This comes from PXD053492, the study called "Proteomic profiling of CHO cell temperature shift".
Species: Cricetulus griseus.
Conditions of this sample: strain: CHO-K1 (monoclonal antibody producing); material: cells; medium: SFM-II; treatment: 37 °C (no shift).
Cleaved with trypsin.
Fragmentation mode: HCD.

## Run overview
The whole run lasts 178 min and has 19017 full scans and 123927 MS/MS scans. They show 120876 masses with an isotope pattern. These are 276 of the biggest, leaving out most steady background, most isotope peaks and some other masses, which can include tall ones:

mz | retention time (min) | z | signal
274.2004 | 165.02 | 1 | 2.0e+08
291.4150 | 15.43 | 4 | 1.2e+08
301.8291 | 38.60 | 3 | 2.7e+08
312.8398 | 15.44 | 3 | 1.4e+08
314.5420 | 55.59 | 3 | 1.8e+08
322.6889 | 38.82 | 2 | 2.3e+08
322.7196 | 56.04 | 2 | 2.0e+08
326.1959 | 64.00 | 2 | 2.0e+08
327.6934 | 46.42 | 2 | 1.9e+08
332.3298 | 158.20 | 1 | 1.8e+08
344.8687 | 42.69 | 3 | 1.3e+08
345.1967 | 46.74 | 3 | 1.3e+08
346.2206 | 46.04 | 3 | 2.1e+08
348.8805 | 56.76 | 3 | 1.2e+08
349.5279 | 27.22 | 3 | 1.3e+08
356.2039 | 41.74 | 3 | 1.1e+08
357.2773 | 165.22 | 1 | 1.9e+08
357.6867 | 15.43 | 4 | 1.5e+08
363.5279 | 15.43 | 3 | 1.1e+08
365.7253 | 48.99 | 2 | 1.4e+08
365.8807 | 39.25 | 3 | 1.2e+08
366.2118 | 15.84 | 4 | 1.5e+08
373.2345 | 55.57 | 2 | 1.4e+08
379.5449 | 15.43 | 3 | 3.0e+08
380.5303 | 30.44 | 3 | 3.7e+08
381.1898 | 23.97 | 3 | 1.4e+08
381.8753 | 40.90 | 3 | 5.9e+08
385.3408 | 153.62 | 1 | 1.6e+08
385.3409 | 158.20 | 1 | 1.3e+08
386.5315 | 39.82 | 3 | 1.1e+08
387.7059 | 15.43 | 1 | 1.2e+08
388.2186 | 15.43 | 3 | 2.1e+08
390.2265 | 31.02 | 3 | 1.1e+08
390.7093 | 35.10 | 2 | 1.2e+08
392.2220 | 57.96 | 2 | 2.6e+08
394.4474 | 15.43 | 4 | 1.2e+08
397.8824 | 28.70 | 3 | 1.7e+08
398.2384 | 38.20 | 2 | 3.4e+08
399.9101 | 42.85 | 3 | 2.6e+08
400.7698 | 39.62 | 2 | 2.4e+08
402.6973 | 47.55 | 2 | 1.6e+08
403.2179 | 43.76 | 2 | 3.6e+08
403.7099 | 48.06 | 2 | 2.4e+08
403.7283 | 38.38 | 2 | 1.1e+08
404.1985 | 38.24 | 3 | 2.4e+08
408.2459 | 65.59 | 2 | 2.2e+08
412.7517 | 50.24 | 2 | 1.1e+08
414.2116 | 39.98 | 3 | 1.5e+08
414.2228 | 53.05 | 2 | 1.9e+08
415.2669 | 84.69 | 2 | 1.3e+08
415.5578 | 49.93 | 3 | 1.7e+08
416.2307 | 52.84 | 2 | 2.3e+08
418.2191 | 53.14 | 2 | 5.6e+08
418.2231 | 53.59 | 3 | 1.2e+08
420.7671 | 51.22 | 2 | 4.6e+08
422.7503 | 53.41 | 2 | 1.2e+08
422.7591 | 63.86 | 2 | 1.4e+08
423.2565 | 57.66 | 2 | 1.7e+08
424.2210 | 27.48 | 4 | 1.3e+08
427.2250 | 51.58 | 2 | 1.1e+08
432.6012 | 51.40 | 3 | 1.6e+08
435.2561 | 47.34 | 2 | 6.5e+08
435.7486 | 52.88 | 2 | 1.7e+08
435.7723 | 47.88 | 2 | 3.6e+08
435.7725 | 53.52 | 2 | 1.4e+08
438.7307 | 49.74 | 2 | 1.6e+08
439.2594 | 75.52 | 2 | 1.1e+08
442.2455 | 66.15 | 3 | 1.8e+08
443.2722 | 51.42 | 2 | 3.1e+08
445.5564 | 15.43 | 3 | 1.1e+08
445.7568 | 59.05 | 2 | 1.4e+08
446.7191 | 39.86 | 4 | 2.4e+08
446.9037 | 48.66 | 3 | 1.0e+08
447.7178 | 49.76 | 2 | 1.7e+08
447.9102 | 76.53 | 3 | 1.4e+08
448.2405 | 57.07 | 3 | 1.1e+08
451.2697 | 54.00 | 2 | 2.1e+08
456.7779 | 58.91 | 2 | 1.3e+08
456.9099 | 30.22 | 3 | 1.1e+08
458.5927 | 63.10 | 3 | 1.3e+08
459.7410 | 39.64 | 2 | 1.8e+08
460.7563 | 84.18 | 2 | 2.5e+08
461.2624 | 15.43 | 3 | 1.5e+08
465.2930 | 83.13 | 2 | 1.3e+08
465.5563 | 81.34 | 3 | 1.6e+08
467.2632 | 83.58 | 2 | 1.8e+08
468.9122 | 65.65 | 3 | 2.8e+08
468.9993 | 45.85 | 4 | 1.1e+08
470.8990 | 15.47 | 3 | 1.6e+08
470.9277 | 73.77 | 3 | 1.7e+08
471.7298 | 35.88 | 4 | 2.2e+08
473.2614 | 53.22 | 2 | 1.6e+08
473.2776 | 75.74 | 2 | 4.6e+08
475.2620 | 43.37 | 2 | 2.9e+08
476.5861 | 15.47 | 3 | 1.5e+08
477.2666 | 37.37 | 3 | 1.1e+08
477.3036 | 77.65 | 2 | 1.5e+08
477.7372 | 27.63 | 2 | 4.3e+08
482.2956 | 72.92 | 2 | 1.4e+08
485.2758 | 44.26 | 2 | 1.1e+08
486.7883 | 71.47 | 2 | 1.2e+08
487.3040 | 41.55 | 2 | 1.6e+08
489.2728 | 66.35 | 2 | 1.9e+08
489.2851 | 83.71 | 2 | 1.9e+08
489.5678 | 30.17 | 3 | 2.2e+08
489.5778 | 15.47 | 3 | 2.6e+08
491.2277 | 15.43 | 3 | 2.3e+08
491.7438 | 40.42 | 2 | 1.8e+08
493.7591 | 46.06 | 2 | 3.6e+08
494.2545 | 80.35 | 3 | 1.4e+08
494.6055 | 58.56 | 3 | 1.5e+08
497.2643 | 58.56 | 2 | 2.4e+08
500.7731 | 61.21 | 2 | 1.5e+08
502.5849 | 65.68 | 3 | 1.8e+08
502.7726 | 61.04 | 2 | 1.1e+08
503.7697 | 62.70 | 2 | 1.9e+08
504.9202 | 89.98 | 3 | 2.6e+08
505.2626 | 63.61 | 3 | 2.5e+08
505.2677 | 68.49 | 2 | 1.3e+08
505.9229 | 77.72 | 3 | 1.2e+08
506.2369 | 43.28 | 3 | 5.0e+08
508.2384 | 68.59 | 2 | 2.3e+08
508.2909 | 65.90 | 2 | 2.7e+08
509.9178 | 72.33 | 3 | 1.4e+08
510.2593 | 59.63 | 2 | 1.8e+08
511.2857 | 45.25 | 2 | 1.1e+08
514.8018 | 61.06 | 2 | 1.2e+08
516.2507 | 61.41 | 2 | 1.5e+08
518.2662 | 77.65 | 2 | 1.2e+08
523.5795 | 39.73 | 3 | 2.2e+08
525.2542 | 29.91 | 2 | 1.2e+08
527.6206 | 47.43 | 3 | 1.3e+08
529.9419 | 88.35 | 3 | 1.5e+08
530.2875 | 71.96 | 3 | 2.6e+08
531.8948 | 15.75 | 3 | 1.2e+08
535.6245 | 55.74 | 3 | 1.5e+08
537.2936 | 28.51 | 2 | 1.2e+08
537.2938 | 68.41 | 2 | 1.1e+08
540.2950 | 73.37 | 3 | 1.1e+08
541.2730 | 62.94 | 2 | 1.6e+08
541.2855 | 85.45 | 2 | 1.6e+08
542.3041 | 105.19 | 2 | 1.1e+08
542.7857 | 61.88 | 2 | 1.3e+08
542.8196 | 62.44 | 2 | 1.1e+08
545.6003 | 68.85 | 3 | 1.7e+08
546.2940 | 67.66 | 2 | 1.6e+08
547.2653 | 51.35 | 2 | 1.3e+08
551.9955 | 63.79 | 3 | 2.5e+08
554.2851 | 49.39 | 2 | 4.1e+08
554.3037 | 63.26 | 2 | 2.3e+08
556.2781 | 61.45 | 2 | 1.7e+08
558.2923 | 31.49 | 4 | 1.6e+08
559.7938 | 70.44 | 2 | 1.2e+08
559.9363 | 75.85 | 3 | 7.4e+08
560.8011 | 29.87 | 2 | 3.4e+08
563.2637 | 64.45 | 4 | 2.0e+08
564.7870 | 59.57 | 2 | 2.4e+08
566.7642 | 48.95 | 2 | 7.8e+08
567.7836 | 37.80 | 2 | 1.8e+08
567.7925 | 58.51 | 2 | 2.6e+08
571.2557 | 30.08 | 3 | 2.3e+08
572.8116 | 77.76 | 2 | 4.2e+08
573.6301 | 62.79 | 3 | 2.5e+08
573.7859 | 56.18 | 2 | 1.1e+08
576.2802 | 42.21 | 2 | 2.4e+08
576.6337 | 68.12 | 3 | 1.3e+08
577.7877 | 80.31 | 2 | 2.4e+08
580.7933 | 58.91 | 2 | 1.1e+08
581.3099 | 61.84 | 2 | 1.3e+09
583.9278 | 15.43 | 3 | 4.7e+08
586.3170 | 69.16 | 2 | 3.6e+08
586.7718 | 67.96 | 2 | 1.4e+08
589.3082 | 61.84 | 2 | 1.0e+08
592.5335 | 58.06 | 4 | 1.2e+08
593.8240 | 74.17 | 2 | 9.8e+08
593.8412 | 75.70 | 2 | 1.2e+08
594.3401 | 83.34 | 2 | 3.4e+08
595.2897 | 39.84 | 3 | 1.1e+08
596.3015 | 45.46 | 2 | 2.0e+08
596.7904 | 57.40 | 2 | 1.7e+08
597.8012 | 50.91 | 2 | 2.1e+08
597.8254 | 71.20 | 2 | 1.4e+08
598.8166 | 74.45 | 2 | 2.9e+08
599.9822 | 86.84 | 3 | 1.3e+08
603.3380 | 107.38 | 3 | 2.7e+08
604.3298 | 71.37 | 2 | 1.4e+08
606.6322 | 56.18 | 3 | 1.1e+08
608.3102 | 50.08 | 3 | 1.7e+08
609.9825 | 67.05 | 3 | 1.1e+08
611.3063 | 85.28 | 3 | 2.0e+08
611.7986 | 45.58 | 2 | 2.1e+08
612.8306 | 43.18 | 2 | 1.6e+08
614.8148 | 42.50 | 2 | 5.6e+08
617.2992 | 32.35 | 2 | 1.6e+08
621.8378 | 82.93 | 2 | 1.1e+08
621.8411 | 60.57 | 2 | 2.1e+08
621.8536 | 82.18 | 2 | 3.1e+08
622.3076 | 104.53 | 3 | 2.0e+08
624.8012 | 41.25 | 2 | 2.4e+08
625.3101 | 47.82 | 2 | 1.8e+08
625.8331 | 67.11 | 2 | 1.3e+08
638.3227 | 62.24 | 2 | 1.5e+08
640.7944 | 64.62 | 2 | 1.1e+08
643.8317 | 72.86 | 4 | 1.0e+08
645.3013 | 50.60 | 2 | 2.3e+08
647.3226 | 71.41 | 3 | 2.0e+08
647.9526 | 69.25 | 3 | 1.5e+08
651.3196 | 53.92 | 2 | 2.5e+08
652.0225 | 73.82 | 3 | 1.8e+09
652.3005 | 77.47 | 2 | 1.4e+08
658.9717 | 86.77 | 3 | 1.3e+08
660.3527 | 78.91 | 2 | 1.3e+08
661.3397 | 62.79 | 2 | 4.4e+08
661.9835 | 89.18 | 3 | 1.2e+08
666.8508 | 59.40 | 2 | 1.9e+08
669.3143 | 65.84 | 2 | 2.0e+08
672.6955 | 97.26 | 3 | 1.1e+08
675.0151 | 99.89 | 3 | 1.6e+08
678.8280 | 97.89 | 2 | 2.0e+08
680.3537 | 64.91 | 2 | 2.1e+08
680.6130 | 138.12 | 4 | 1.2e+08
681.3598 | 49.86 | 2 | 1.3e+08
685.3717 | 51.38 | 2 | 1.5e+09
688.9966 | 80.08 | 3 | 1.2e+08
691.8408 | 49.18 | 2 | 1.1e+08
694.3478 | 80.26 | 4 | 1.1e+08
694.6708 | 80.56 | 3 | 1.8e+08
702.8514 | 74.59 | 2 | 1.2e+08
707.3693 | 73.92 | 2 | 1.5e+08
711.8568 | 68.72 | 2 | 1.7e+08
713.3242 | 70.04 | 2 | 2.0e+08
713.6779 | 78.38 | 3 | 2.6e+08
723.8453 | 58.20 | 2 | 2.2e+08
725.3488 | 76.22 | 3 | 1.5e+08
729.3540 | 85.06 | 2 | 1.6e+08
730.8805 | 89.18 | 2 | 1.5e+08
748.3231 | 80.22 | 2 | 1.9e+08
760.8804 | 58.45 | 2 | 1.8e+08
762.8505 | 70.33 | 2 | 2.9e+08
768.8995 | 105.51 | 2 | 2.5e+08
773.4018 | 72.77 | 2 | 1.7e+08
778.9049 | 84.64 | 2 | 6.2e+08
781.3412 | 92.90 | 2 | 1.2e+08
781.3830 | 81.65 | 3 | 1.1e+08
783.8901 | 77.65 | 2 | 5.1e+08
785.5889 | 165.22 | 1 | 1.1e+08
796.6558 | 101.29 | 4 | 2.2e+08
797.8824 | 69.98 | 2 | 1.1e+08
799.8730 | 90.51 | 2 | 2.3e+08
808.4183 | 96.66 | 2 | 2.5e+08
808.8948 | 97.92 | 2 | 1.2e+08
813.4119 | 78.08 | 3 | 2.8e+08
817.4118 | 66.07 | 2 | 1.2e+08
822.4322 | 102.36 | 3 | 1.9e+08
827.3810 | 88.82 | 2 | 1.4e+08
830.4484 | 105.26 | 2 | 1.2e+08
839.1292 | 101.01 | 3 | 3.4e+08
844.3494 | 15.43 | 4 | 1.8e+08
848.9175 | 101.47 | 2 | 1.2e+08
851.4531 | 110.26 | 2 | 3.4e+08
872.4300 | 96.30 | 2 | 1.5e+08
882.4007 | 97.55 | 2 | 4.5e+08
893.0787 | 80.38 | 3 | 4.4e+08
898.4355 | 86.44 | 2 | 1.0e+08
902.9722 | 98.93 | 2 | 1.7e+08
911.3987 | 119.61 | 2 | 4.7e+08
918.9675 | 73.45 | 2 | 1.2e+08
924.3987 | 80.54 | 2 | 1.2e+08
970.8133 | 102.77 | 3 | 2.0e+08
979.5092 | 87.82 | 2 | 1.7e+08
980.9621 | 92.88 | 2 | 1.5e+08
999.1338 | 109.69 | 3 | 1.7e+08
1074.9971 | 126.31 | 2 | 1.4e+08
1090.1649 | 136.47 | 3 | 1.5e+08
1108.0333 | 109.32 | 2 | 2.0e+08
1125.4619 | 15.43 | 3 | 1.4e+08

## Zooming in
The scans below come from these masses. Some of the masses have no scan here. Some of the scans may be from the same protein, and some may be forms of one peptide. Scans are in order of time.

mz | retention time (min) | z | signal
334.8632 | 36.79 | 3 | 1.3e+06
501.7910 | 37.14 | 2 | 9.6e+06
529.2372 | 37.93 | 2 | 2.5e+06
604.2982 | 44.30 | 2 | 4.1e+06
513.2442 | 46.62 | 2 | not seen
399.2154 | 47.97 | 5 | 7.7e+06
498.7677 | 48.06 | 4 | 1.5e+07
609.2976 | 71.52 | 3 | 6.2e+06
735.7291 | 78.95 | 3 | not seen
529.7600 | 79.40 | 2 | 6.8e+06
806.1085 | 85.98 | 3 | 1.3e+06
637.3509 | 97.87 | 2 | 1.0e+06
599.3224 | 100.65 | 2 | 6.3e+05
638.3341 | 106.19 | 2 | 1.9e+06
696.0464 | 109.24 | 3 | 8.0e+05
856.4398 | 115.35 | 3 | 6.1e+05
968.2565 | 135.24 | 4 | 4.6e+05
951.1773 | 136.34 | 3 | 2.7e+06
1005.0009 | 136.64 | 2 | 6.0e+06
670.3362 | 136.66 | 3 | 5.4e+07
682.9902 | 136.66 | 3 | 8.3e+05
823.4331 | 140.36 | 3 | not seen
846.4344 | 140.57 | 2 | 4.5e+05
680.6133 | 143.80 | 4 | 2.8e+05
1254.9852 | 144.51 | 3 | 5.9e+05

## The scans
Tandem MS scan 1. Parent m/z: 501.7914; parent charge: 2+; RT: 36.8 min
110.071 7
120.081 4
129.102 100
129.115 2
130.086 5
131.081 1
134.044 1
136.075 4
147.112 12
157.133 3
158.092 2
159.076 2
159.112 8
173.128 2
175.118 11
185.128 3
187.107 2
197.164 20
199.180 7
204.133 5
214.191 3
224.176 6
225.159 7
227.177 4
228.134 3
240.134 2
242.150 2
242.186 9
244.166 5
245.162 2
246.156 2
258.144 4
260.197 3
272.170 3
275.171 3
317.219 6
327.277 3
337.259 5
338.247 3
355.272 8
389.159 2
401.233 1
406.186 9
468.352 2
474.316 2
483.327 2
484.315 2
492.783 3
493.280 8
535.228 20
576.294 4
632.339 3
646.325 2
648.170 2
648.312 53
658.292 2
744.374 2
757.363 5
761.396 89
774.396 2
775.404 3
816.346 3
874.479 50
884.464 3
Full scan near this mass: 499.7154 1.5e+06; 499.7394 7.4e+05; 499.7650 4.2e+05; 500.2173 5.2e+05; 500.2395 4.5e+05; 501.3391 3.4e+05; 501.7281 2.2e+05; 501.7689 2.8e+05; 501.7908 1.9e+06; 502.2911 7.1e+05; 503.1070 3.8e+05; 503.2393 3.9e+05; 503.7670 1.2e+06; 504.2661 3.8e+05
Peptide call: KLILEC[Carbamidomethyl]AR
Conf.: 99%
Ions assigned: 129.115 (immonium R), 158.092 (y1-NH3), 175.118 (y1), 214.191 (a2), 224.176 (b2-H2O), 225.159 (b2-NH3), 242.186 (b2), 246.156 (y2), 327.277 (a3), 337.259 (b3-H2O), 355.272 (b3), 389.159 (y3-NH3), 406.186 (y3), 468.352 (b4), 492.783 (precursor-H2O²⁺), 493.280 (precursor-NH3²⁺), 535.228 (y4), 648.312 (y5), 744.374 (y6-NH3), 761.396 (y6), 874.479 (y7)

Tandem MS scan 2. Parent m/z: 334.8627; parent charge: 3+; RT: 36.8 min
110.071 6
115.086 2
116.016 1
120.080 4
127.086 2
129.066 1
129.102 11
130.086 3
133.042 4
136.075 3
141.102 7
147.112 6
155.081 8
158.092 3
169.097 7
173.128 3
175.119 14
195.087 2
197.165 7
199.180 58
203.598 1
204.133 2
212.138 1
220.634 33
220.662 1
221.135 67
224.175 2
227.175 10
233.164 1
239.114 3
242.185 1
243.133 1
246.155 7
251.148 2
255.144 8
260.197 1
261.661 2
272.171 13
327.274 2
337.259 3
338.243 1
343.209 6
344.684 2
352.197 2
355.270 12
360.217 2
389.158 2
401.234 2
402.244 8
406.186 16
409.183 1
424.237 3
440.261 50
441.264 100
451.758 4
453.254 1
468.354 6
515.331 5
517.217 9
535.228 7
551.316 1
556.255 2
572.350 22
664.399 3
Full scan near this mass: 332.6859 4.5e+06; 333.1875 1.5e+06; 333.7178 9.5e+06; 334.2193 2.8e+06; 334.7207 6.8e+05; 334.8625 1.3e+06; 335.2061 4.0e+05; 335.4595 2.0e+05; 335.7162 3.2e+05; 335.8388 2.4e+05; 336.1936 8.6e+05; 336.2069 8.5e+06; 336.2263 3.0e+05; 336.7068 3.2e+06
Same neutral mass as scan 1, in a different charge state and at about the same time. The peaks in common include that scan's b2, b3, b4, y1, y2, y3 and y4.
Peptide call: KLILEC[Carbamidomethyl]AR
Conf.: 99%
Ions assigned: 133.042 (immonium C(cam)), 158.092 (y1-NH3), 175.119 (y1), 203.598 (y3²⁺), 224.175 (b2-H2O), 242.185 (b2), 246.155 (y2), 327.274 (a3), 337.259 (b3-H2O), 338.243 (b3-NH3), 355.270 (b3), 389.158 (y3-NH3), 406.186 (y3), 468.354 (b4), 517.217 (y4-H2O), 535.228 (y4)

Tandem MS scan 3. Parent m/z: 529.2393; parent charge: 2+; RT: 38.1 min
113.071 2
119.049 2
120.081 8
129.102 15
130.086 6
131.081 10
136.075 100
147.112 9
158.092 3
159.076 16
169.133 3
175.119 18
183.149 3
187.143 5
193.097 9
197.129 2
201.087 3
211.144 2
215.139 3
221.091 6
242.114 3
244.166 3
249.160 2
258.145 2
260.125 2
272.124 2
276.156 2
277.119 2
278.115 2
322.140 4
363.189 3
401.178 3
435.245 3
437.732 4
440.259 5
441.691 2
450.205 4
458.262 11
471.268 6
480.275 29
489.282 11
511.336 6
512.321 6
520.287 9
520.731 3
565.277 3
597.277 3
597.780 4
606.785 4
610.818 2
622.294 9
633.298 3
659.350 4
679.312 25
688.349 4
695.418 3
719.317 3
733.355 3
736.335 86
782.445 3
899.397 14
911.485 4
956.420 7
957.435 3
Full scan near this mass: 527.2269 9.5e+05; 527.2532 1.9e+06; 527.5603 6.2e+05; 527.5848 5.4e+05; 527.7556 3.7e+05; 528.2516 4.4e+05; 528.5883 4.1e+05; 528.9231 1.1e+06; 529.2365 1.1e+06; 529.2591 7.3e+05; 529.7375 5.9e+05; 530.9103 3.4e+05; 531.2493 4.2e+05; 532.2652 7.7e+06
Peptide call: TGYGGGFNER
Conf.: 99%
Ions assigned: 120.081 (immonium F), 131.081 (a2), 136.075 (immonium Y), 158.092 (y1-NH3), 159.076 (b2), 175.119 (y1), 193.097 (int. GY-CO), 221.091 (int. GY), 278.115 (int. GYG), 322.140 (b3), 401.178 (y3-NH3), 441.691 (y8-NH3²⁺), 450.205 (y8²⁺), 520.731 (precursor-NH3²⁺), 565.277 (y4), 622.294 (y5), 679.312 (y6), 719.317 (y7-NH3), 736.335 (y7), 899.397 (y8), 956.420 (y9)

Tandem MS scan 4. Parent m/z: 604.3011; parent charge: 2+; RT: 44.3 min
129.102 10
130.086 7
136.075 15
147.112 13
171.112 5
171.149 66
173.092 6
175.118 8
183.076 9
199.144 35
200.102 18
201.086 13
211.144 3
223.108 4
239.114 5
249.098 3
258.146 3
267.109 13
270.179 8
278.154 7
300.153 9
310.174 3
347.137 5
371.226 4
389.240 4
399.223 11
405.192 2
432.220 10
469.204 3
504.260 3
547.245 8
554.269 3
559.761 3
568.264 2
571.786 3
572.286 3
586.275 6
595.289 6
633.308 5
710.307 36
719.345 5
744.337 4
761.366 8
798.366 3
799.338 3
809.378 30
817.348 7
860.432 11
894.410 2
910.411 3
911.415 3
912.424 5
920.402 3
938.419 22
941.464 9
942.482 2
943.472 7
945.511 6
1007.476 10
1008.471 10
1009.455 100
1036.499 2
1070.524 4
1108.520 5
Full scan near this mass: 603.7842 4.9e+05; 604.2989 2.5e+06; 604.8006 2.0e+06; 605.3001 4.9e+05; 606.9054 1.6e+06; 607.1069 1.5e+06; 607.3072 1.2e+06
Peptide call: VVAEVYDQER
Conf.: 99%
Ions assigned: 136.075 (immonium Y), 171.112 (int. VA), 171.149 (a2), 173.092 (int. AE-CO), 175.118 (y1), 183.076 (int. AE-H2O), 199.144 (b2), 201.086 (int. AE), 270.179 (b3), 300.153 (int. VAE), 371.226 (a4), 399.223 (b4), 405.192 (y6²⁺), 432.220 (y3), 547.245 (y4), 595.289 (precursor-H2O²⁺), 710.307 (y5), 809.378 (y6), 920.402 (y7-H2O), 938.419 (y7), 1009.455 (y8), 1108.520 (y9)

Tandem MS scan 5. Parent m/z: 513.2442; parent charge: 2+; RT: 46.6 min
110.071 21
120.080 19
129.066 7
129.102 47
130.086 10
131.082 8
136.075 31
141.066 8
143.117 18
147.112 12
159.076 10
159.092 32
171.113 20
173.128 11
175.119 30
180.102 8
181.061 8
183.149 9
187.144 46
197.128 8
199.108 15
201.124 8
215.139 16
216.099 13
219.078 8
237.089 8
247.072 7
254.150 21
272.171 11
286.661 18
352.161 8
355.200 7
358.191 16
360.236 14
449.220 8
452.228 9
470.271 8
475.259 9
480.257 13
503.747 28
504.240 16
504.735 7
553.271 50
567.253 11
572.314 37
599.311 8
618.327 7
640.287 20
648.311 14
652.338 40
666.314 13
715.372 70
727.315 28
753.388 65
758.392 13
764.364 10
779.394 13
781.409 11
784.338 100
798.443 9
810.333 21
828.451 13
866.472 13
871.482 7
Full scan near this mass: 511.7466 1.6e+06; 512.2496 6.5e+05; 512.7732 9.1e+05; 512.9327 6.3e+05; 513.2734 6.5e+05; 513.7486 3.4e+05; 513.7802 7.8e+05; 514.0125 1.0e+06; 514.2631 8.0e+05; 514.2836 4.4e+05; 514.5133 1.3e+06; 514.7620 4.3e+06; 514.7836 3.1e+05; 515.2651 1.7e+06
Peptide call: AGLGSC[Carbamidomethyl]SFAR
Conf.: 99%
Ions assigned: 120.080 (immonium F), 129.066 (b2), 175.119 (y1), 449.220 (y8²⁺), 480.257 (y4), 504.240 (precursor-H2O²⁺), 504.735 (precursor-NH3²⁺), 640.287 (y5), 727.315 (y6), 784.338 (y7)
Further peaks fit a co-eluting peptide: GTLTVTNYR [z=2] - 159.076 (b2), 452.228 (y3), 553.271 (y4), 652.338 (y5), 753.388 (y6), 866.472 (y7)

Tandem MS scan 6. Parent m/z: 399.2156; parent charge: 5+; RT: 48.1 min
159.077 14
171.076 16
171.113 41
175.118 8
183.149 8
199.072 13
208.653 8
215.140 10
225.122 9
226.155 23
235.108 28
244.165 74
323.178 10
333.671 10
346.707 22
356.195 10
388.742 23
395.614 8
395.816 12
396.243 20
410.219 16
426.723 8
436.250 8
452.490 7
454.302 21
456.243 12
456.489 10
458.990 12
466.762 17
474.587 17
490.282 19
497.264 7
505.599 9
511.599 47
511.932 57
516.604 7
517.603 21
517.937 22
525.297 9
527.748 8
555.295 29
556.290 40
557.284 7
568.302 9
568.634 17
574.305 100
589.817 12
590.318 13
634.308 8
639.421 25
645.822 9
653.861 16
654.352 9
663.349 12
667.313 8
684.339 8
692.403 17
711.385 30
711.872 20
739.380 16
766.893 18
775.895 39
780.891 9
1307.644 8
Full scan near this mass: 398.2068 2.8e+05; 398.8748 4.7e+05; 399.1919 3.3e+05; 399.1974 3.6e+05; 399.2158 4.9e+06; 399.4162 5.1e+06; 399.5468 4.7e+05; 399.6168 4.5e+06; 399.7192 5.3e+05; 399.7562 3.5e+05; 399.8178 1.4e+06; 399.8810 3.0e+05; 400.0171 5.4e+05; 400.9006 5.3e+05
Peptide call: GITGIEDKESWHGKPLPK
Conf.: 99%
Ions assigned: 159.077 (int. TG), 171.113 (b2), 215.140 (int. IT), 226.155 (y2-H2O), 244.165 (y2), 388.742 (y7²⁺), 395.614 (precursor-H2O⁵⁺), 395.816 (precursor-NH3⁵⁺), 436.250 (y11³⁺), 454.302 (y4), 474.587 (y12³⁺), 517.603 (y13³⁺), 517.937 (y13³⁺ 13C), 525.297 (y9²⁺), 555.295 (y14³⁺), 574.305 (y15³⁺), 589.817 (y10²⁺), 590.318 (y10²⁺ 13C), 639.421 (y6), 653.861 (y11²⁺), 711.385 (y12²⁺), 766.893 (y13-H2O²⁺), 775.895 (y13²⁺)

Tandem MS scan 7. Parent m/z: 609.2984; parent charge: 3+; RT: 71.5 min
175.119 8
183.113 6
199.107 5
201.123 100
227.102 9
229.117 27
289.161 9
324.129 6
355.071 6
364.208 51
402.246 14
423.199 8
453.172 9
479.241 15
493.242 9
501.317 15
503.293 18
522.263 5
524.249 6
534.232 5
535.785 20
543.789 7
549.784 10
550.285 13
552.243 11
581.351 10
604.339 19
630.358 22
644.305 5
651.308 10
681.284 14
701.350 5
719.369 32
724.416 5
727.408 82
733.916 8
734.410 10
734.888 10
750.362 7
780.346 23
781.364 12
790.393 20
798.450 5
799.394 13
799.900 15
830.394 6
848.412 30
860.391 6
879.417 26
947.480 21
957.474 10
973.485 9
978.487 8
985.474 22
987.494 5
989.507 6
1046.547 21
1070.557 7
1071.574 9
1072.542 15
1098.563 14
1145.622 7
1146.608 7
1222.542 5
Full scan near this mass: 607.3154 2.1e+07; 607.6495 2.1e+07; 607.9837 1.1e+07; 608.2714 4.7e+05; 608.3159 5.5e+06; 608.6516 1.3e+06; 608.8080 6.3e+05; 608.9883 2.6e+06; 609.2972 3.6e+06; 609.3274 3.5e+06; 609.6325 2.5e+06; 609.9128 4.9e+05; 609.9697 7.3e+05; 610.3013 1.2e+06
Peptide call: DLEADHVVVEDTTLNR
Conf.: 99%
Ions assigned: 175.119 (y1), 201.123 (a2), 229.117 (b2), 289.161 (y2), 324.129 (int. ADH), 402.246 (y3), 423.199 (int. ADHV), 453.172 (int. EADH), 503.293 (y4), 604.339 (y5), 681.284 (b6), 701.350 (y6-H2O), 719.369 (y6), 780.346 (b7), 790.393 (y14-H2O²⁺), 799.394 (y14²⁺), 799.900 (y14²⁺ 13C), 830.394 (y7-H2O), 848.412 (y7), 879.417 (b8), 947.480 (y8), 978.487 (b9), 1046.547 (y9), 1145.622 (y10)

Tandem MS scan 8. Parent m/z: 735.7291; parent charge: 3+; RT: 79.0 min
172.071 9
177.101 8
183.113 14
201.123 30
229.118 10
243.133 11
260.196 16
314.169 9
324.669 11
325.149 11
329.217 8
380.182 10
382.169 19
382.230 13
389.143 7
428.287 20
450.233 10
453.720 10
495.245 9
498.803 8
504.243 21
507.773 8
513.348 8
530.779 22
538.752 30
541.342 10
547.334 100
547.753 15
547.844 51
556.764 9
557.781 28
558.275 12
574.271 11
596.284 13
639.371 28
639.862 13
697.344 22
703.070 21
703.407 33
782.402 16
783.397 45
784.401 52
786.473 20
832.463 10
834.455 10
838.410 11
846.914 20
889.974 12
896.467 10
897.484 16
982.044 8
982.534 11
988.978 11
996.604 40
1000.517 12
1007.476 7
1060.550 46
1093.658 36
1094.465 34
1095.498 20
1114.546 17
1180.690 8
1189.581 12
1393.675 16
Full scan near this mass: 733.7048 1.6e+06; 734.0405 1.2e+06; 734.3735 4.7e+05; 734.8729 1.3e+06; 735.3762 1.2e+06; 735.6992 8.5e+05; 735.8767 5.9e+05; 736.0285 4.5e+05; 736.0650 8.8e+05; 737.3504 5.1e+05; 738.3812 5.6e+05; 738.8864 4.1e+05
Peptide call: RRS[Phospho]PVTFTSPPIGTVTPALK
Conf.: 80%
Alternative assignments: something unlisted [20%]
Ions assigned: 260.196 (y2), 380.182 (b6-H2O²⁺), 382.230 (b3-H3PO4), 428.287 (y4), 453.720 (b7-H2O²⁺), 498.803 (y10²⁺), 504.243 (b8-H2O²⁺), 507.773 (b9-H3PO4²⁺), 547.334 (y11²⁺), 547.753 (b9-H2O²⁺), 556.764 (b9²⁺), 596.284 (b10-H2O²⁺), 703.070 (precursor-H3PO4³⁺), 703.407 (precursor-H3PO4³⁺ 13C), 786.473 (y8), 996.604 (y10), 1007.476 (b8-H2O), 1093.658 (y11), 1095.498 (b9-NH3), 1180.690 (y12)

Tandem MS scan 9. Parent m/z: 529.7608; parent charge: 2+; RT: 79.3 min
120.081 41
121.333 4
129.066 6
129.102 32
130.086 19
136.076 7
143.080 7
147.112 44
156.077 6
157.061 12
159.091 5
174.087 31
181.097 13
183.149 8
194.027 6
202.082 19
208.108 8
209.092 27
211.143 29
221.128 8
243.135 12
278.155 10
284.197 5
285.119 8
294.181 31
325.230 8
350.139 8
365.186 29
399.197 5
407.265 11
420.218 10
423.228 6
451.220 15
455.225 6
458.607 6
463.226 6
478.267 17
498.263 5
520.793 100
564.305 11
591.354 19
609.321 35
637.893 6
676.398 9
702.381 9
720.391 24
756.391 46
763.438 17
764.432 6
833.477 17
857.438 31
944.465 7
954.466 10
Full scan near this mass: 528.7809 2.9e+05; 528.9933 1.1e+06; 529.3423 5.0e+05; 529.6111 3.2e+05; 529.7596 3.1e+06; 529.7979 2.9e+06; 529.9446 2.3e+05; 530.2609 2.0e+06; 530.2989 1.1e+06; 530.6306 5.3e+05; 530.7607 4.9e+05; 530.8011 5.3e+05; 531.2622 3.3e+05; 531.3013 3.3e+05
Peptide call: NSTFSDIFK
Conf.: 99%
Ions assigned: 120.081 (immonium F), 129.102 (y1-H2O), 130.086 (y1-NH3), 147.112 (y1), 174.087 (a2), 202.082 (b2), 285.119 (b3-H2O), 294.181 (y2), 407.265 (y3), 420.218 (y7-H2O²⁺), 609.321 (y5), 756.391 (y6), 857.438 (y7), 944.465 (y8)
Further peaks fit a co-eluting peptide: QPIELLSMK [z=2] - 365.186 (y3), 478.267 (y4), 591.354 (y5), 720.391 (y6), 833.477 (y7)

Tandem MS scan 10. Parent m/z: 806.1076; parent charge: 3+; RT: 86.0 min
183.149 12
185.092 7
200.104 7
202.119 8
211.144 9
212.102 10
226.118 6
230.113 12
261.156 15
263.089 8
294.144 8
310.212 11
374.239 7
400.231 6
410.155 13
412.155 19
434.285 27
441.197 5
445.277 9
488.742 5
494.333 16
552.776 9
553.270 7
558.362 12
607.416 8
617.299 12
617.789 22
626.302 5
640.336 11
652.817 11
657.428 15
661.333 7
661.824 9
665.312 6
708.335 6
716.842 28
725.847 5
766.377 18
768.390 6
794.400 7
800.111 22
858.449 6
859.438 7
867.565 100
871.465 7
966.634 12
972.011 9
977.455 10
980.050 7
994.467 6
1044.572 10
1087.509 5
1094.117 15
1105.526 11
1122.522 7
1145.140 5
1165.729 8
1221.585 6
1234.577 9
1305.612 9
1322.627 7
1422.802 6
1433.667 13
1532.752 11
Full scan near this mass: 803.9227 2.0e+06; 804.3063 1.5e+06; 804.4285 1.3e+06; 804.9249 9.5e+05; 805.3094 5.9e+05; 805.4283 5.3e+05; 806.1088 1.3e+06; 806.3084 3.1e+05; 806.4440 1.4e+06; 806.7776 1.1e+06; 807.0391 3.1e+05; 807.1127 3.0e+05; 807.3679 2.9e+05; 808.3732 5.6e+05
Peptide call: QTVESIQHAQEAQVPIVLAINK
Conf.: 99%
Ions assigned: 183.149 (int. PI-CO), 200.104 (int. AQ), 202.119 (a2), 211.144 (int. PI), 212.102 (b2-H2O), 230.113 (b2), 261.156 (y2), 310.212 (int. VPI), 374.239 (y3), 434.285 (y8²⁺), 441.197 (b4-NH3), 445.277 (y4), 488.742 (b9-H2O²⁺), 494.333 (int. PIVLA), 552.776 (b10-H2O²⁺), 553.270 (b10-NH3²⁺), 558.362 (y5), 607.416 (int. PIVLAI), 617.299 (b11-H2O²⁺), 617.789 (b11-NH3²⁺), 626.302 (b11²⁺), 640.336 (b6-H2O), 652.817 (b12-H2O²⁺), 657.428 (y6), 661.824 (b12²⁺), 716.842 (b13-H2O²⁺), 725.847 (b13²⁺), 766.377 (b14-H2O²⁺), 768.390 (b7-H2O), 800.111 (precursor-H2O³⁺), 867.565 (y8), 966.634 (y9), 977.455 (b9-NH3), 980.050 (y18²⁺), 1044.572 (y19²⁺), 1094.117 (y20²⁺), 1105.526 (b10-NH3), 1165.729 (y11), 1234.577 (b11-NH3), 1305.612 (b12-NH3), 1322.627 (b12), 1433.667 (b13-NH3), 1532.752 (b14-NH3)

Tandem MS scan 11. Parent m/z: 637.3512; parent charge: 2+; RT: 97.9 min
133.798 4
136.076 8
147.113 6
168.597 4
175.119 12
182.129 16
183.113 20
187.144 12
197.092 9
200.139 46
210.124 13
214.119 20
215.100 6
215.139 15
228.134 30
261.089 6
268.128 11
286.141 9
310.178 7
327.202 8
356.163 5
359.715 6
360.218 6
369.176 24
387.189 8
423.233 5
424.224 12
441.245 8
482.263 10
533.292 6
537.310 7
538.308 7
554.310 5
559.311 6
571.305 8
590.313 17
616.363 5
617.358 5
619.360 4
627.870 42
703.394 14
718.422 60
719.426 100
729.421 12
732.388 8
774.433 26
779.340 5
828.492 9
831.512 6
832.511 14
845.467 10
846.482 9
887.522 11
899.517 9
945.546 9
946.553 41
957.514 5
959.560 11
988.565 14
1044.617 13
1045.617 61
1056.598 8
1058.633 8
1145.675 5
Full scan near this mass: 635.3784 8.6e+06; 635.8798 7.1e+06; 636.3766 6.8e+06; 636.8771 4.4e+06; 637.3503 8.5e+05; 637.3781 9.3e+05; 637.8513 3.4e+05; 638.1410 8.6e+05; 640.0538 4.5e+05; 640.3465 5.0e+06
Peptide call: [Acetyl]-ATATIALGADSIK
Conf.: 99%
Ions assigned: 147.113 (y1), 197.092 (b2-H2O), 215.100 (b2), 268.128 (b3-H2O), 286.141 (b3), 369.176 (b4-H2O), 387.189 (b4), 482.263 (b5-H2O), 533.292 (y5), 571.305 (b6), 590.313 (y6), 703.394 (y7), 774.433 (y8), 887.522 (y9), 988.565 (y10)
Further peaks fit a co-eluting peptide: QVVNIPSFIVR [z=2] - 175.119 (y1), 228.134 (b2), 327.202 (b3), 441.245 (b4), 718.422 (y6), 831.512 (y7), 945.546 (y8), 1044.617 (y9)

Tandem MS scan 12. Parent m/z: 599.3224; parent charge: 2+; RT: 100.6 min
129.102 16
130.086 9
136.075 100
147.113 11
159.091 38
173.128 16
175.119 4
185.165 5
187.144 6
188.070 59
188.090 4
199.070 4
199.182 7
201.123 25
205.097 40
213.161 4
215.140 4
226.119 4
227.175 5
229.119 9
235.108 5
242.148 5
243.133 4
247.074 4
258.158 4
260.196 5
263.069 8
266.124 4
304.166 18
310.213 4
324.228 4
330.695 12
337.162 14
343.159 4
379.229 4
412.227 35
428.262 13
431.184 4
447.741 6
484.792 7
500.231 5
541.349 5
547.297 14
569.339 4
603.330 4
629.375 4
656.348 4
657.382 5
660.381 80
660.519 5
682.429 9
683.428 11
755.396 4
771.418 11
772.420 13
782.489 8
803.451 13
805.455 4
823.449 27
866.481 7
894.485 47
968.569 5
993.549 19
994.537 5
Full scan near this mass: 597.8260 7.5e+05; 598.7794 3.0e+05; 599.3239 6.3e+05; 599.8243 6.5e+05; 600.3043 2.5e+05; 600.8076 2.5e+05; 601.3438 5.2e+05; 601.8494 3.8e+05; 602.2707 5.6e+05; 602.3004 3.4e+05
Peptide call: GHAAPILYAVW
Conf.: 99%
Ions assigned: 136.075 (immonium Y), 159.091 (immonium W), 199.182 (int. IL-CO), 205.097 (y1), 227.175 (int. IL), 235.108 (int. YA), 266.124 (b3), 304.166 (y2), 324.228 (int. PIL), 330.695 (b7²⁺), 337.162 (b4), 412.227 (b8²⁺), 447.741 (b9²⁺), 547.297 (b6), 660.381 (b7), 823.449 (b8), 894.485 (b9), 993.549 (b10)

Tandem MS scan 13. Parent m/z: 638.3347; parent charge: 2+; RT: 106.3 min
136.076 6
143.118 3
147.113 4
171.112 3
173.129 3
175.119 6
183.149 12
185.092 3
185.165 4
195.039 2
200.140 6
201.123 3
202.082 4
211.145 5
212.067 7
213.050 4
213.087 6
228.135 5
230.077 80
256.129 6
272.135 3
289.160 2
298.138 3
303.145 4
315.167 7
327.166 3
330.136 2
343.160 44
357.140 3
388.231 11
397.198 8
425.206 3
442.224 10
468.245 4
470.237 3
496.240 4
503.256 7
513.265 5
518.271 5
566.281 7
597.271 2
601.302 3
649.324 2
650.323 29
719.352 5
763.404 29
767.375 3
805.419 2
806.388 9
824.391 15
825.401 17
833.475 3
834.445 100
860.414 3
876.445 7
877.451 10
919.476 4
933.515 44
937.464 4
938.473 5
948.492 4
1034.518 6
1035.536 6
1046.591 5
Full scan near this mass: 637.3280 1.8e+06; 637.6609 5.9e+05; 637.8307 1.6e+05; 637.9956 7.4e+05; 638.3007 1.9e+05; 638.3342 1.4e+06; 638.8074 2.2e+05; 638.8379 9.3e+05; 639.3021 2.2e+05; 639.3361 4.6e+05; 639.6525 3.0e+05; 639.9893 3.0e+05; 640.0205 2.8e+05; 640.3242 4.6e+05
Peptide call: DNLVAIFDVNR
Conf.: 99%
Ions assigned: 143.118 (int. VA-CO), 171.112 (int. VA), 175.119 (y1), 200.140 (int. NL-CO), 202.082 (a2), 212.067 (b2-H2O), 213.050 (b2-NH3), 228.135 (int. NL), 230.077 (b2), 272.135 (y2-NH3), 289.160 (y2), 315.167 (a3), 343.160 (b3), 388.231 (y3), 425.206 (b4-NH3), 442.224 (b4), 496.240 (b5-NH3), 503.256 (y4), 513.265 (b5), 650.323 (y5), 763.404 (y6), 834.445 (y7), 933.515 (y8), 1046.591 (y9)

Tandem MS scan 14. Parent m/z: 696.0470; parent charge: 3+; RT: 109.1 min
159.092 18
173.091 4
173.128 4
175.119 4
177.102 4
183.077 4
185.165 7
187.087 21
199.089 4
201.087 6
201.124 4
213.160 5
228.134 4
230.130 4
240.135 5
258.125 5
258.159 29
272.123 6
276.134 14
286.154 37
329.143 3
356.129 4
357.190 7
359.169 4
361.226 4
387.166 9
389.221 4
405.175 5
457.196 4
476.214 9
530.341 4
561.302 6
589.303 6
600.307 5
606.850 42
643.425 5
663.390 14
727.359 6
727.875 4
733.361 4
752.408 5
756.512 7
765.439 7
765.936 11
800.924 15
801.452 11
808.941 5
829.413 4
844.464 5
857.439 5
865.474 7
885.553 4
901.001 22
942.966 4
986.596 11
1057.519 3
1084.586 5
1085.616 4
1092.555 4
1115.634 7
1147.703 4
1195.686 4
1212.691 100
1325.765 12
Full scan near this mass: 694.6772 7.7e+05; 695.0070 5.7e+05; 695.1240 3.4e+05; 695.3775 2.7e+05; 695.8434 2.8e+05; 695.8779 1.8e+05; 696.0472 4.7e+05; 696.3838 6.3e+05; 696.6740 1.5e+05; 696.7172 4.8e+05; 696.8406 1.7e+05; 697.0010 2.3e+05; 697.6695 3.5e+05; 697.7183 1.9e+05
Peptide call: VWAEAGFLPETELLNLRK
Conf.: 99%
Ions assigned: 159.092 (immonium W), 173.091 (int. AE-CO), 183.077 (int. AE-H2O), 201.087 (int. AE), 228.134 (int. LN), 230.130 (int. WA-CO), 258.125 (int. WA), 258.159 (a2), 272.123 (int. AEA), 276.134 (int. AGF), 286.154 (b2), 329.143 (int. AEAG), 357.190 (b3), 387.166 (int. WAE), 405.175 (int. EAGF), 530.341 (y4), 606.850 (y10²⁺), 643.425 (y5), 663.390 (y11²⁺), 756.512 (y6), 765.439 (y13²⁺), 765.936 (y13²⁺ 13C), 865.474 (y15²⁺), 885.553 (y7), 901.001 (y16²⁺), 986.596 (y8), 1115.634 (y9), 1195.686 (y10-NH3), 1212.691 (y10), 1325.765 (y11)

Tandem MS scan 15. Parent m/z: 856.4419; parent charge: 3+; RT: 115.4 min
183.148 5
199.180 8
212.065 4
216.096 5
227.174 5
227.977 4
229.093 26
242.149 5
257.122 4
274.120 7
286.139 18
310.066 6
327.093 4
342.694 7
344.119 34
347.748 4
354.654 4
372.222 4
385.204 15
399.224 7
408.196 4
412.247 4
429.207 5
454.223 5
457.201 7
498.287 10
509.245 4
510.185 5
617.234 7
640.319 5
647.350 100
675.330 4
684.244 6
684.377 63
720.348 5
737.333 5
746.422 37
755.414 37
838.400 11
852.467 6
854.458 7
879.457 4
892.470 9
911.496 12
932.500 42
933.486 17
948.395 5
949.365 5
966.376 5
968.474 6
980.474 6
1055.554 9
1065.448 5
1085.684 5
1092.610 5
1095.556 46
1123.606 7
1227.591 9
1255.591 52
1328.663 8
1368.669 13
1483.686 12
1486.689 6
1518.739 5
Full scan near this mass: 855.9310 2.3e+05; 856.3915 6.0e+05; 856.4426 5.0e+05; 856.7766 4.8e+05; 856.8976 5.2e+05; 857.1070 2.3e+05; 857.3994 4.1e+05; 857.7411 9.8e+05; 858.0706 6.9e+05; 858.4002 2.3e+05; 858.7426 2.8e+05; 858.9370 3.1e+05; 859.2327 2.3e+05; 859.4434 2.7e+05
Peptide call: ADVVLWSVLQQTGDGSGVAPANVQR
Conf.: 90%
Ions assigned: 286.139 (b3), 342.694 (y6²⁺), 385.204 (b4), 498.287 (b5), 684.377 (b6), 720.348 (y15-NH3²⁺), 755.414 (y7), 852.467 (b8-H2O), 911.496 (y9), 933.486 (y19-H2O²⁺), 1055.554 (y11), 1227.591 (y13), 1328.663 (y14)

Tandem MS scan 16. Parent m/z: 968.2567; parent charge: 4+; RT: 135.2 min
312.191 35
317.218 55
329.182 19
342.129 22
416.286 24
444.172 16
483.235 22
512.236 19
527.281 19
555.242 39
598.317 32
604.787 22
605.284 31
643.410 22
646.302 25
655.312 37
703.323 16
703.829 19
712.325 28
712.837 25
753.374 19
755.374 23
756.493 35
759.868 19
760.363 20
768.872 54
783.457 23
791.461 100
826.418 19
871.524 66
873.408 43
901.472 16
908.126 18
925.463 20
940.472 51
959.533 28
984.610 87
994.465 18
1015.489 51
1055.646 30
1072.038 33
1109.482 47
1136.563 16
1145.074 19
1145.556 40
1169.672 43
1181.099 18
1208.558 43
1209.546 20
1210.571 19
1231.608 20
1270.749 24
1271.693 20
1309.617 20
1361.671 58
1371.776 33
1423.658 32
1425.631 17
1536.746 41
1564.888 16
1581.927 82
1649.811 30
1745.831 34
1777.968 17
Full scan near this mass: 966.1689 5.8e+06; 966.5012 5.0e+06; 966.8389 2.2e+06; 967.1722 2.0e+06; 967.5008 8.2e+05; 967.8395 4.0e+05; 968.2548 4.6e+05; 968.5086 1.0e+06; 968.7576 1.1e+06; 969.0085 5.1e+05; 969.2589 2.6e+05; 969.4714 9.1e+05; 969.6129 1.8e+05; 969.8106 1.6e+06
Peptide call: MIHTPDADLDVTNILQADEPVPLTTNALDLNLVLGK
Conf.: 99%
Ions assigned: 312.191 (int. PLT), 317.218 (y3), 329.182 (int. TNI), 342.129 (int. DEP), 416.286 (y4), 444.172 (int. QADE), 483.235 (b4), 512.236 (int. PDADL), 527.281 (int. PLTTN), 555.242 (b10²⁺), 598.317 (int. PLTTNA), 604.787 (b11²⁺), 605.284 (b11²⁺ 13C), 643.410 (y6), 646.302 (b12-H2O²⁺), 655.312 (b12²⁺), 703.323 (b13-H2O²⁺), 703.829 (b13-NH3²⁺), 712.325 (b13²⁺), 756.493 (y7), 759.868 (b14-H2O²⁺), 760.363 (b14-NH3²⁺), 768.872 (b14²⁺), 791.461 (y15²⁺), 871.524 (y8), 984.610 (y9), 994.465 (b9), 1055.646 (y10), 1109.482 (b10), 1136.563 (b21-NH3²⁺), 1145.074 (b21²⁺), 1169.672 (y11), 1208.558 (b11), 1270.749 (y12), 1309.617 (b12), 1371.776 (y13), 1423.658 (b13), 1536.746 (b14), 1564.888 (y15-NH3), 1581.927 (y15), 1649.811 (b15)

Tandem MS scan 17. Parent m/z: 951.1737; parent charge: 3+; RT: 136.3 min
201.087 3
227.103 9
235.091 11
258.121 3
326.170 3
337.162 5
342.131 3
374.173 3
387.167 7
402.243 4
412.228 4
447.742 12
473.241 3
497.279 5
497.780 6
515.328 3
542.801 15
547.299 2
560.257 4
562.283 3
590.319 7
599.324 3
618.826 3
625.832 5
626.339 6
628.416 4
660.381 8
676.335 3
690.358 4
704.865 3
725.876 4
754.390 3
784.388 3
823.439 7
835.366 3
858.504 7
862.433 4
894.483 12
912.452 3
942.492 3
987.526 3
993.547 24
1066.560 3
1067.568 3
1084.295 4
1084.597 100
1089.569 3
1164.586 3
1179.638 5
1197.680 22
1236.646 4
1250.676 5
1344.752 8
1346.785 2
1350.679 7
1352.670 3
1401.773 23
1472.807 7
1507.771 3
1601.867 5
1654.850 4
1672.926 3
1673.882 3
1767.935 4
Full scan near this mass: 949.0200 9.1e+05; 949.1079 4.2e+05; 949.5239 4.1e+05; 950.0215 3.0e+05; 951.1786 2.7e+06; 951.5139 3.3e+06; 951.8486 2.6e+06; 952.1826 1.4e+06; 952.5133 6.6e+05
Compared with scan 12, the neutral mass is about 1653.87 Da heavier. Shared peaks include scan 12's b4, b6, b7, b8, b8²⁺, b9, b9²⁺ and b10.
Peptide call: GHAAPILYAVWAEAGFLPETELLNLR
Conf.: 99%
Ions assigned: 201.087 (int. AE), 227.103 (int. PE), 258.121 (int. WA), 337.162 (b4), 387.167 (int. WAE), 402.243 (y3), 412.228 (b8²⁺), 447.742 (b9²⁺), 497.279 (b10²⁺), 497.780 (b10²⁺ 13C), 515.328 (y4), 542.801 (y9²⁺), 547.299 (b6), 590.319 (b11²⁺), 625.832 (b12²⁺), 626.339 (b12²⁺ 13C), 628.416 (y5), 660.381 (b7), 690.358 (b13²⁺), 725.876 (b14²⁺), 754.390 (b15²⁺), 823.439 (b8), 858.504 (y7), 894.483 (b9), 993.547 (b10), 1067.568 (y9-NH3), 1084.597 (y9), 1179.638 (b11), 1197.680 (y10), 1250.676 (b12), 1344.752 (y11), 1401.773 (y12), 1472.807 (y13), 1507.771 (b15), 1601.867 (y14), 1654.850 (b16), 1767.935 (b17)

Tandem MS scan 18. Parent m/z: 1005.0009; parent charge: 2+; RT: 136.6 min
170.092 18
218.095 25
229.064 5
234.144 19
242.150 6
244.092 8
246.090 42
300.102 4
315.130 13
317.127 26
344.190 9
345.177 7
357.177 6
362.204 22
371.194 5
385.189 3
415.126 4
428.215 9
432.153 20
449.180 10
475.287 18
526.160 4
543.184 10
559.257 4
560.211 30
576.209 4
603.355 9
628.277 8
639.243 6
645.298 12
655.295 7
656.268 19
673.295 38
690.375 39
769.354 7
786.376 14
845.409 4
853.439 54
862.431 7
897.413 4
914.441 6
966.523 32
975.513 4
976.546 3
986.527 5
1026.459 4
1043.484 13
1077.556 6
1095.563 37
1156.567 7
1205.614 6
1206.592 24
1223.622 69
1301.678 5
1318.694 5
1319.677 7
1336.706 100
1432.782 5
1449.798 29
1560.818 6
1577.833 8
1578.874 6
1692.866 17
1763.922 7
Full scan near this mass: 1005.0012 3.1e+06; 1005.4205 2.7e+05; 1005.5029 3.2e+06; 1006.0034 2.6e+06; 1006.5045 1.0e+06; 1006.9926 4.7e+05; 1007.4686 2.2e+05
Peptide call: NMADQIIQEIYSQIQSK
Conf.: 99%
Ions assigned: 218.095 (a2), 229.064 (b2-NH3), 234.144 (y2), 242.150 (int. QI), 244.092 (int. DQ), 246.090 (b2), 300.102 (b3-NH3), 315.130 (int. ADQ), 317.127 (b3), 344.190 (y3-H2O), 345.177 (y3-NH3), 357.177 (int. DQI), 362.204 (y3), 371.194 (int. IQE), 415.126 (b4-NH3), 428.215 (int. ADQI), 432.153 (b4), 475.287 (y4), 543.184 (b5-NH3), 560.211 (b5), 645.298 (a6), 656.268 (b6-NH3), 673.295 (b6), 690.375 (y6), 769.354 (b7-NH3), 786.376 (b7), 853.439 (y7), 897.413 (b8-NH3), 914.441 (b8), 966.523 (y8), 1026.459 (b9-NH3), 1043.484 (b9), 1077.556 (y9-H2O), 1095.563 (y9), 1156.567 (b10), 1205.614 (y10-H2O), 1206.592 (y10-NH3), 1223.622 (y10), 1318.694 (y11-H2O), 1319.677 (y11-NH3), 1336.706 (y11), 1449.798 (y12), 1560.818 (y13-NH3), 1577.833 (y13), 1692.866 (y14), 1763.922 (y15)

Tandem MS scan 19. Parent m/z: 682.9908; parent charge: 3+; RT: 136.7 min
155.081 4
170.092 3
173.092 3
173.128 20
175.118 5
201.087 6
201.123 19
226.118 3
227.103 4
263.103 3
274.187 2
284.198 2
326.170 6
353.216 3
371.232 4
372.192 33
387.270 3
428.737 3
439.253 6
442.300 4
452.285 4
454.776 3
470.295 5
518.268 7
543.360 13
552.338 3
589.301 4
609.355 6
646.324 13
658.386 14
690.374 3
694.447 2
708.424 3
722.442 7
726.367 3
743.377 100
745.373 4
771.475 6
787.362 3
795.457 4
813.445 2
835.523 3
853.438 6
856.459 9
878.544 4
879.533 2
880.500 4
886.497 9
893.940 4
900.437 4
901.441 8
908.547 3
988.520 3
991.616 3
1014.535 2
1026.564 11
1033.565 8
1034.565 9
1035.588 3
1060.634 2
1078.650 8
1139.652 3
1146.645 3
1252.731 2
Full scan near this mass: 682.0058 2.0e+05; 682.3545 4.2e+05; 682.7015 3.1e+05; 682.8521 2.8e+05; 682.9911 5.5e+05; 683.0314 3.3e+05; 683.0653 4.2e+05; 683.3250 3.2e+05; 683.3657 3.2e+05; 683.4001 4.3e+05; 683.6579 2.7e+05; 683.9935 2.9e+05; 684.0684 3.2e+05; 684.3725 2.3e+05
Peptide call: NM[Oxidation]ADQIIQEIYSQIQSK + a sodium ion in place of a proton (+21.982 Da) (site open)
Conf.: 30%
Alternative assignments: TSRGWEDGAGEQLRGGTGGR [15%]; something unlisted [55%]
Ions assigned (first sequence): 173.092 (y3-NH3²⁺), 690.374 (y6), 853.438 (y7)

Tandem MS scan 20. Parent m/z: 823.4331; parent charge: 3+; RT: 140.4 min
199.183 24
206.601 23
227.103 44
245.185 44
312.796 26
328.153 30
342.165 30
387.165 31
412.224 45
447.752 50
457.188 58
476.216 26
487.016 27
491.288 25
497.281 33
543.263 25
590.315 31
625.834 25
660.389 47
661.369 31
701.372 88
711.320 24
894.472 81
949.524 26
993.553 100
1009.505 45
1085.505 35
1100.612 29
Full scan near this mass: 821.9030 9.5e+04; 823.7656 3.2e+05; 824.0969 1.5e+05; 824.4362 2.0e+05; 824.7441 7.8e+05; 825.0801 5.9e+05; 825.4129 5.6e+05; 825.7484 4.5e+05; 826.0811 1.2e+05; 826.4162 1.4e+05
Against scan 17, the neutral mass is about 383.22 Da lighter. The peaks in common include that scan's b7, b8²⁺, b9, b9²⁺, b10, b10²⁺, b11²⁺ and b12²⁺. Moved by the same mass: scan 17's y9 to 701.372 (y6 here).
Peptide call: GHAAPILYAVWAEAGFLPETELL
Conf.: 90%
Ions assigned: 227.103 (int. PE), 245.185 (y2), 387.165 (int. WAE), 412.224 (b8²⁺), 447.752 (b9²⁺), 497.281 (b10²⁺), 590.315 (b11²⁺), 625.834 (b12²⁺), 660.389 (b7), 701.372 (y6), 894.472 (b9), 993.553 (b10)

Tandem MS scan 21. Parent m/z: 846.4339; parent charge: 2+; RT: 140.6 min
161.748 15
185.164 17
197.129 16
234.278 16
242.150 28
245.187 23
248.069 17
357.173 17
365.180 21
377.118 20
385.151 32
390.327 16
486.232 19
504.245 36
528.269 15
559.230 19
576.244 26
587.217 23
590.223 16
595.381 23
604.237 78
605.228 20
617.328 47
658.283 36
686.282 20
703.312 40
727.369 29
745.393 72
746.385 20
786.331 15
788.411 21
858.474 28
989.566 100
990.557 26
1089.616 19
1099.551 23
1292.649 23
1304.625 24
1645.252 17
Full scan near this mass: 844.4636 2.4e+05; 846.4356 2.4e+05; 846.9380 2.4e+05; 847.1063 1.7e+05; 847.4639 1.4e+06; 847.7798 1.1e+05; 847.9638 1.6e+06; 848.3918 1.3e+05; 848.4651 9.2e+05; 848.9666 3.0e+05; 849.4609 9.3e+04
Peptide call: SC[Carbamidomethyl]ENLVPFSTALQLL
Conf.: 90%
Ions assigned: 245.187 (y2), 248.069 (b2), 377.118 (b3), 504.245 (int. PFSTA), 576.244 (a5), 587.217 (b5-NH3), 604.237 (b5), 617.328 (int. PFSTAL), 686.282 (b6-NH3), 703.312 (b6), 989.566 (y9)

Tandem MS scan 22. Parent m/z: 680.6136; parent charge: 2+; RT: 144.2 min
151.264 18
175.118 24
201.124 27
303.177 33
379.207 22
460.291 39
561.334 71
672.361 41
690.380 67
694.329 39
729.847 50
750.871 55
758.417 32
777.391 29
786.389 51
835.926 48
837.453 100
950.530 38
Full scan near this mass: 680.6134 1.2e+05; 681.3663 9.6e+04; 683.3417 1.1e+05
Peptide call: unidentified

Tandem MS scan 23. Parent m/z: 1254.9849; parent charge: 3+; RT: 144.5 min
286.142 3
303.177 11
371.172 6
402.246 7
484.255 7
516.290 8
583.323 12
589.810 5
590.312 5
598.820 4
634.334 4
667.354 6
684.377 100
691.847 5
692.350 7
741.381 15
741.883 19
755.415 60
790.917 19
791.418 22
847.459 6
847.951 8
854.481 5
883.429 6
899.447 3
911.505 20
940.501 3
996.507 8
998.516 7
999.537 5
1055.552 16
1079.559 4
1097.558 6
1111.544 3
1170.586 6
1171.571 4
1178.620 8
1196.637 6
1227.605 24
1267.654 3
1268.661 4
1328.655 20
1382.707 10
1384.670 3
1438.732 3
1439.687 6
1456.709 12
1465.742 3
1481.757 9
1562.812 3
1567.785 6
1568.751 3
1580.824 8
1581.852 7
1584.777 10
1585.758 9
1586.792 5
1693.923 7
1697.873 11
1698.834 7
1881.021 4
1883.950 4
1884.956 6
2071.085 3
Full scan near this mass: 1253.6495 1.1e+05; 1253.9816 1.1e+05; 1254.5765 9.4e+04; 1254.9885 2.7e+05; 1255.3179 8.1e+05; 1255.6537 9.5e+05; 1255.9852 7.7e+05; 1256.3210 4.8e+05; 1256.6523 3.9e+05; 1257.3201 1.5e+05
Compared with scan 15, this peptide measures about 1195.63 Da heavier. Recurring here: scan 15's y7, y9, y11, y13 and y14. Shifted by that mass: scan 15's b3 to 1481.757 (b14 here), b4 to 1580.824 (b15 here), b5 to 1693.923 (b16 here).
Peptide call: SPWLVGNELTVADVVLWSVLQQTGDGSGVAPANVQR
Conf.: 99%
Ions assigned: 303.177 (y2), 371.172 (b3), 402.246 (y3), 484.255 (b4), 516.290 (y4), 583.323 (b5), 667.354 (y6-NH3), 684.377 (y6), 755.415 (y7), 854.481 (y8), 883.429 (b8), 911.505 (y9), 996.507 (b9), 1055.552 (y11), 1079.559 (b10-H2O), 1097.558 (b10), 1170.586 (y12), 1178.620 (b11-H2O), 1196.637 (b11), 1227.605 (y13), 1267.654 (b12), 1268.661 (b12 13C), 1328.655 (y14), 1382.707 (b13), 1439.687 (y15-NH3), 1456.709 (y15), 1481.757 (b14), 1562.812 (b15-H2O), 1580.824 (b15), 1584.777 (y16), 1693.923 (b16), 1697.873 (y17), 1883.950 (y19), 1884.956 (y19 13C)

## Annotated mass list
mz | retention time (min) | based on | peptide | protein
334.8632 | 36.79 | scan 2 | KLILEC[Carbamidomethyl]AR | Tkt
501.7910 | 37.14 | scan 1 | KLILEC[Carbamidomethyl]AR | Tkt
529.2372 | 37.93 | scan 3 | TGYGGGFNER | Zranb2
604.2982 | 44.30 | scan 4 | VVAEVYDQER | Puf60
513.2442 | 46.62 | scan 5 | AGLGSC[Carbamidomethyl]SFAR | Ranbp10
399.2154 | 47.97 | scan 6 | GITGIEDKESWHGKPLPK | Tkt
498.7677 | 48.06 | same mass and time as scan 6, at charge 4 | GITGIEDKESWHGKPLPK | Tkt
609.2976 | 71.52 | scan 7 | DLEADHVVVEDTTLNR | Bola2b
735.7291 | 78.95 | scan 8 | RRS[Phospho]PVTFTSPPIGTVTPALK (uncertain) | Poldip3, if the peptide is right
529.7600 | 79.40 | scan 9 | NSTFSDIFK | Tkt
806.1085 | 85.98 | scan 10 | QTVESIQHAQEAQVPIVLAINK | Mtif2
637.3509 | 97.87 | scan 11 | [Acetyl]-ATATIALGADSIK | Puf60
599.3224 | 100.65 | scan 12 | GHAAPILYAVW | Tkt
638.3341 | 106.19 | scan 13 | DNLVAIFDVNR | Tkt
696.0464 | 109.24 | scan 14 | VWAEAGFLPETELLNLRK | Tkt
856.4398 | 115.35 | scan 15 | ADVVLWSVLQQTGDGSGVAPANVQR | AIMP2
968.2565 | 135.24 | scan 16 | MIHTPDADLDVTNILQADEPVPLTTNALDLNLVLGK | AIMP2
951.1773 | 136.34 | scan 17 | GHAAPILYAVWAEAGFLPETELLNLR | Tkt
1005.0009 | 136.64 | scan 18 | NMADQIIQEIYSQIQSK | Tkt
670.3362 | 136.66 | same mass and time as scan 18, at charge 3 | NMADQIIQEIYSQIQSK | Tkt
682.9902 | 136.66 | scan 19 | NM[Oxidation]ADQIIQEIYSQIQSK with a sodium ion in place of a proton (+21.982 Da) (unlocalised) (only a guess) | Tkt, if the peptide is right
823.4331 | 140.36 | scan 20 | GHAAPILYAVWAEAGFLPETELL | Tkt
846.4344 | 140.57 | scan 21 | SC[Carbamidomethyl]ENLVPFSTALQLL | AIMP2
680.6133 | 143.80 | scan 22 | unlabelled | -
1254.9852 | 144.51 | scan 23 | SPWLVGNELTVADVVLWSVLQQTGDGSGVAPANVQR | AIMP2

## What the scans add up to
- Scans 1, 2, 6, 9, 12, 13, 14, 17, 18 and 20: 9 peptides of Transketolase (Tkt, G3GUU5). These scans cover residues 76-102, 176-186, 247-281, 344-352 and 543-550 of its 623 residues. Scan 19 may belong here too.
- Scans 4 and 11: 2 peptides of Poly(U)-binding-splicing factor PUF60 (Puf60, A0A9J7JHH0). These scans cover residues 2-14 and 513-522 of its 530 residues.
- Scans 15, 16, 21 and 23: 4 peptides of Aminoacyl tRNA synthase complex-interacting multifunctional protein 2 (AIMP2, Q9WVM7). These scans cover residues 79-114, 266-301 and 305-319 of its 320 residues.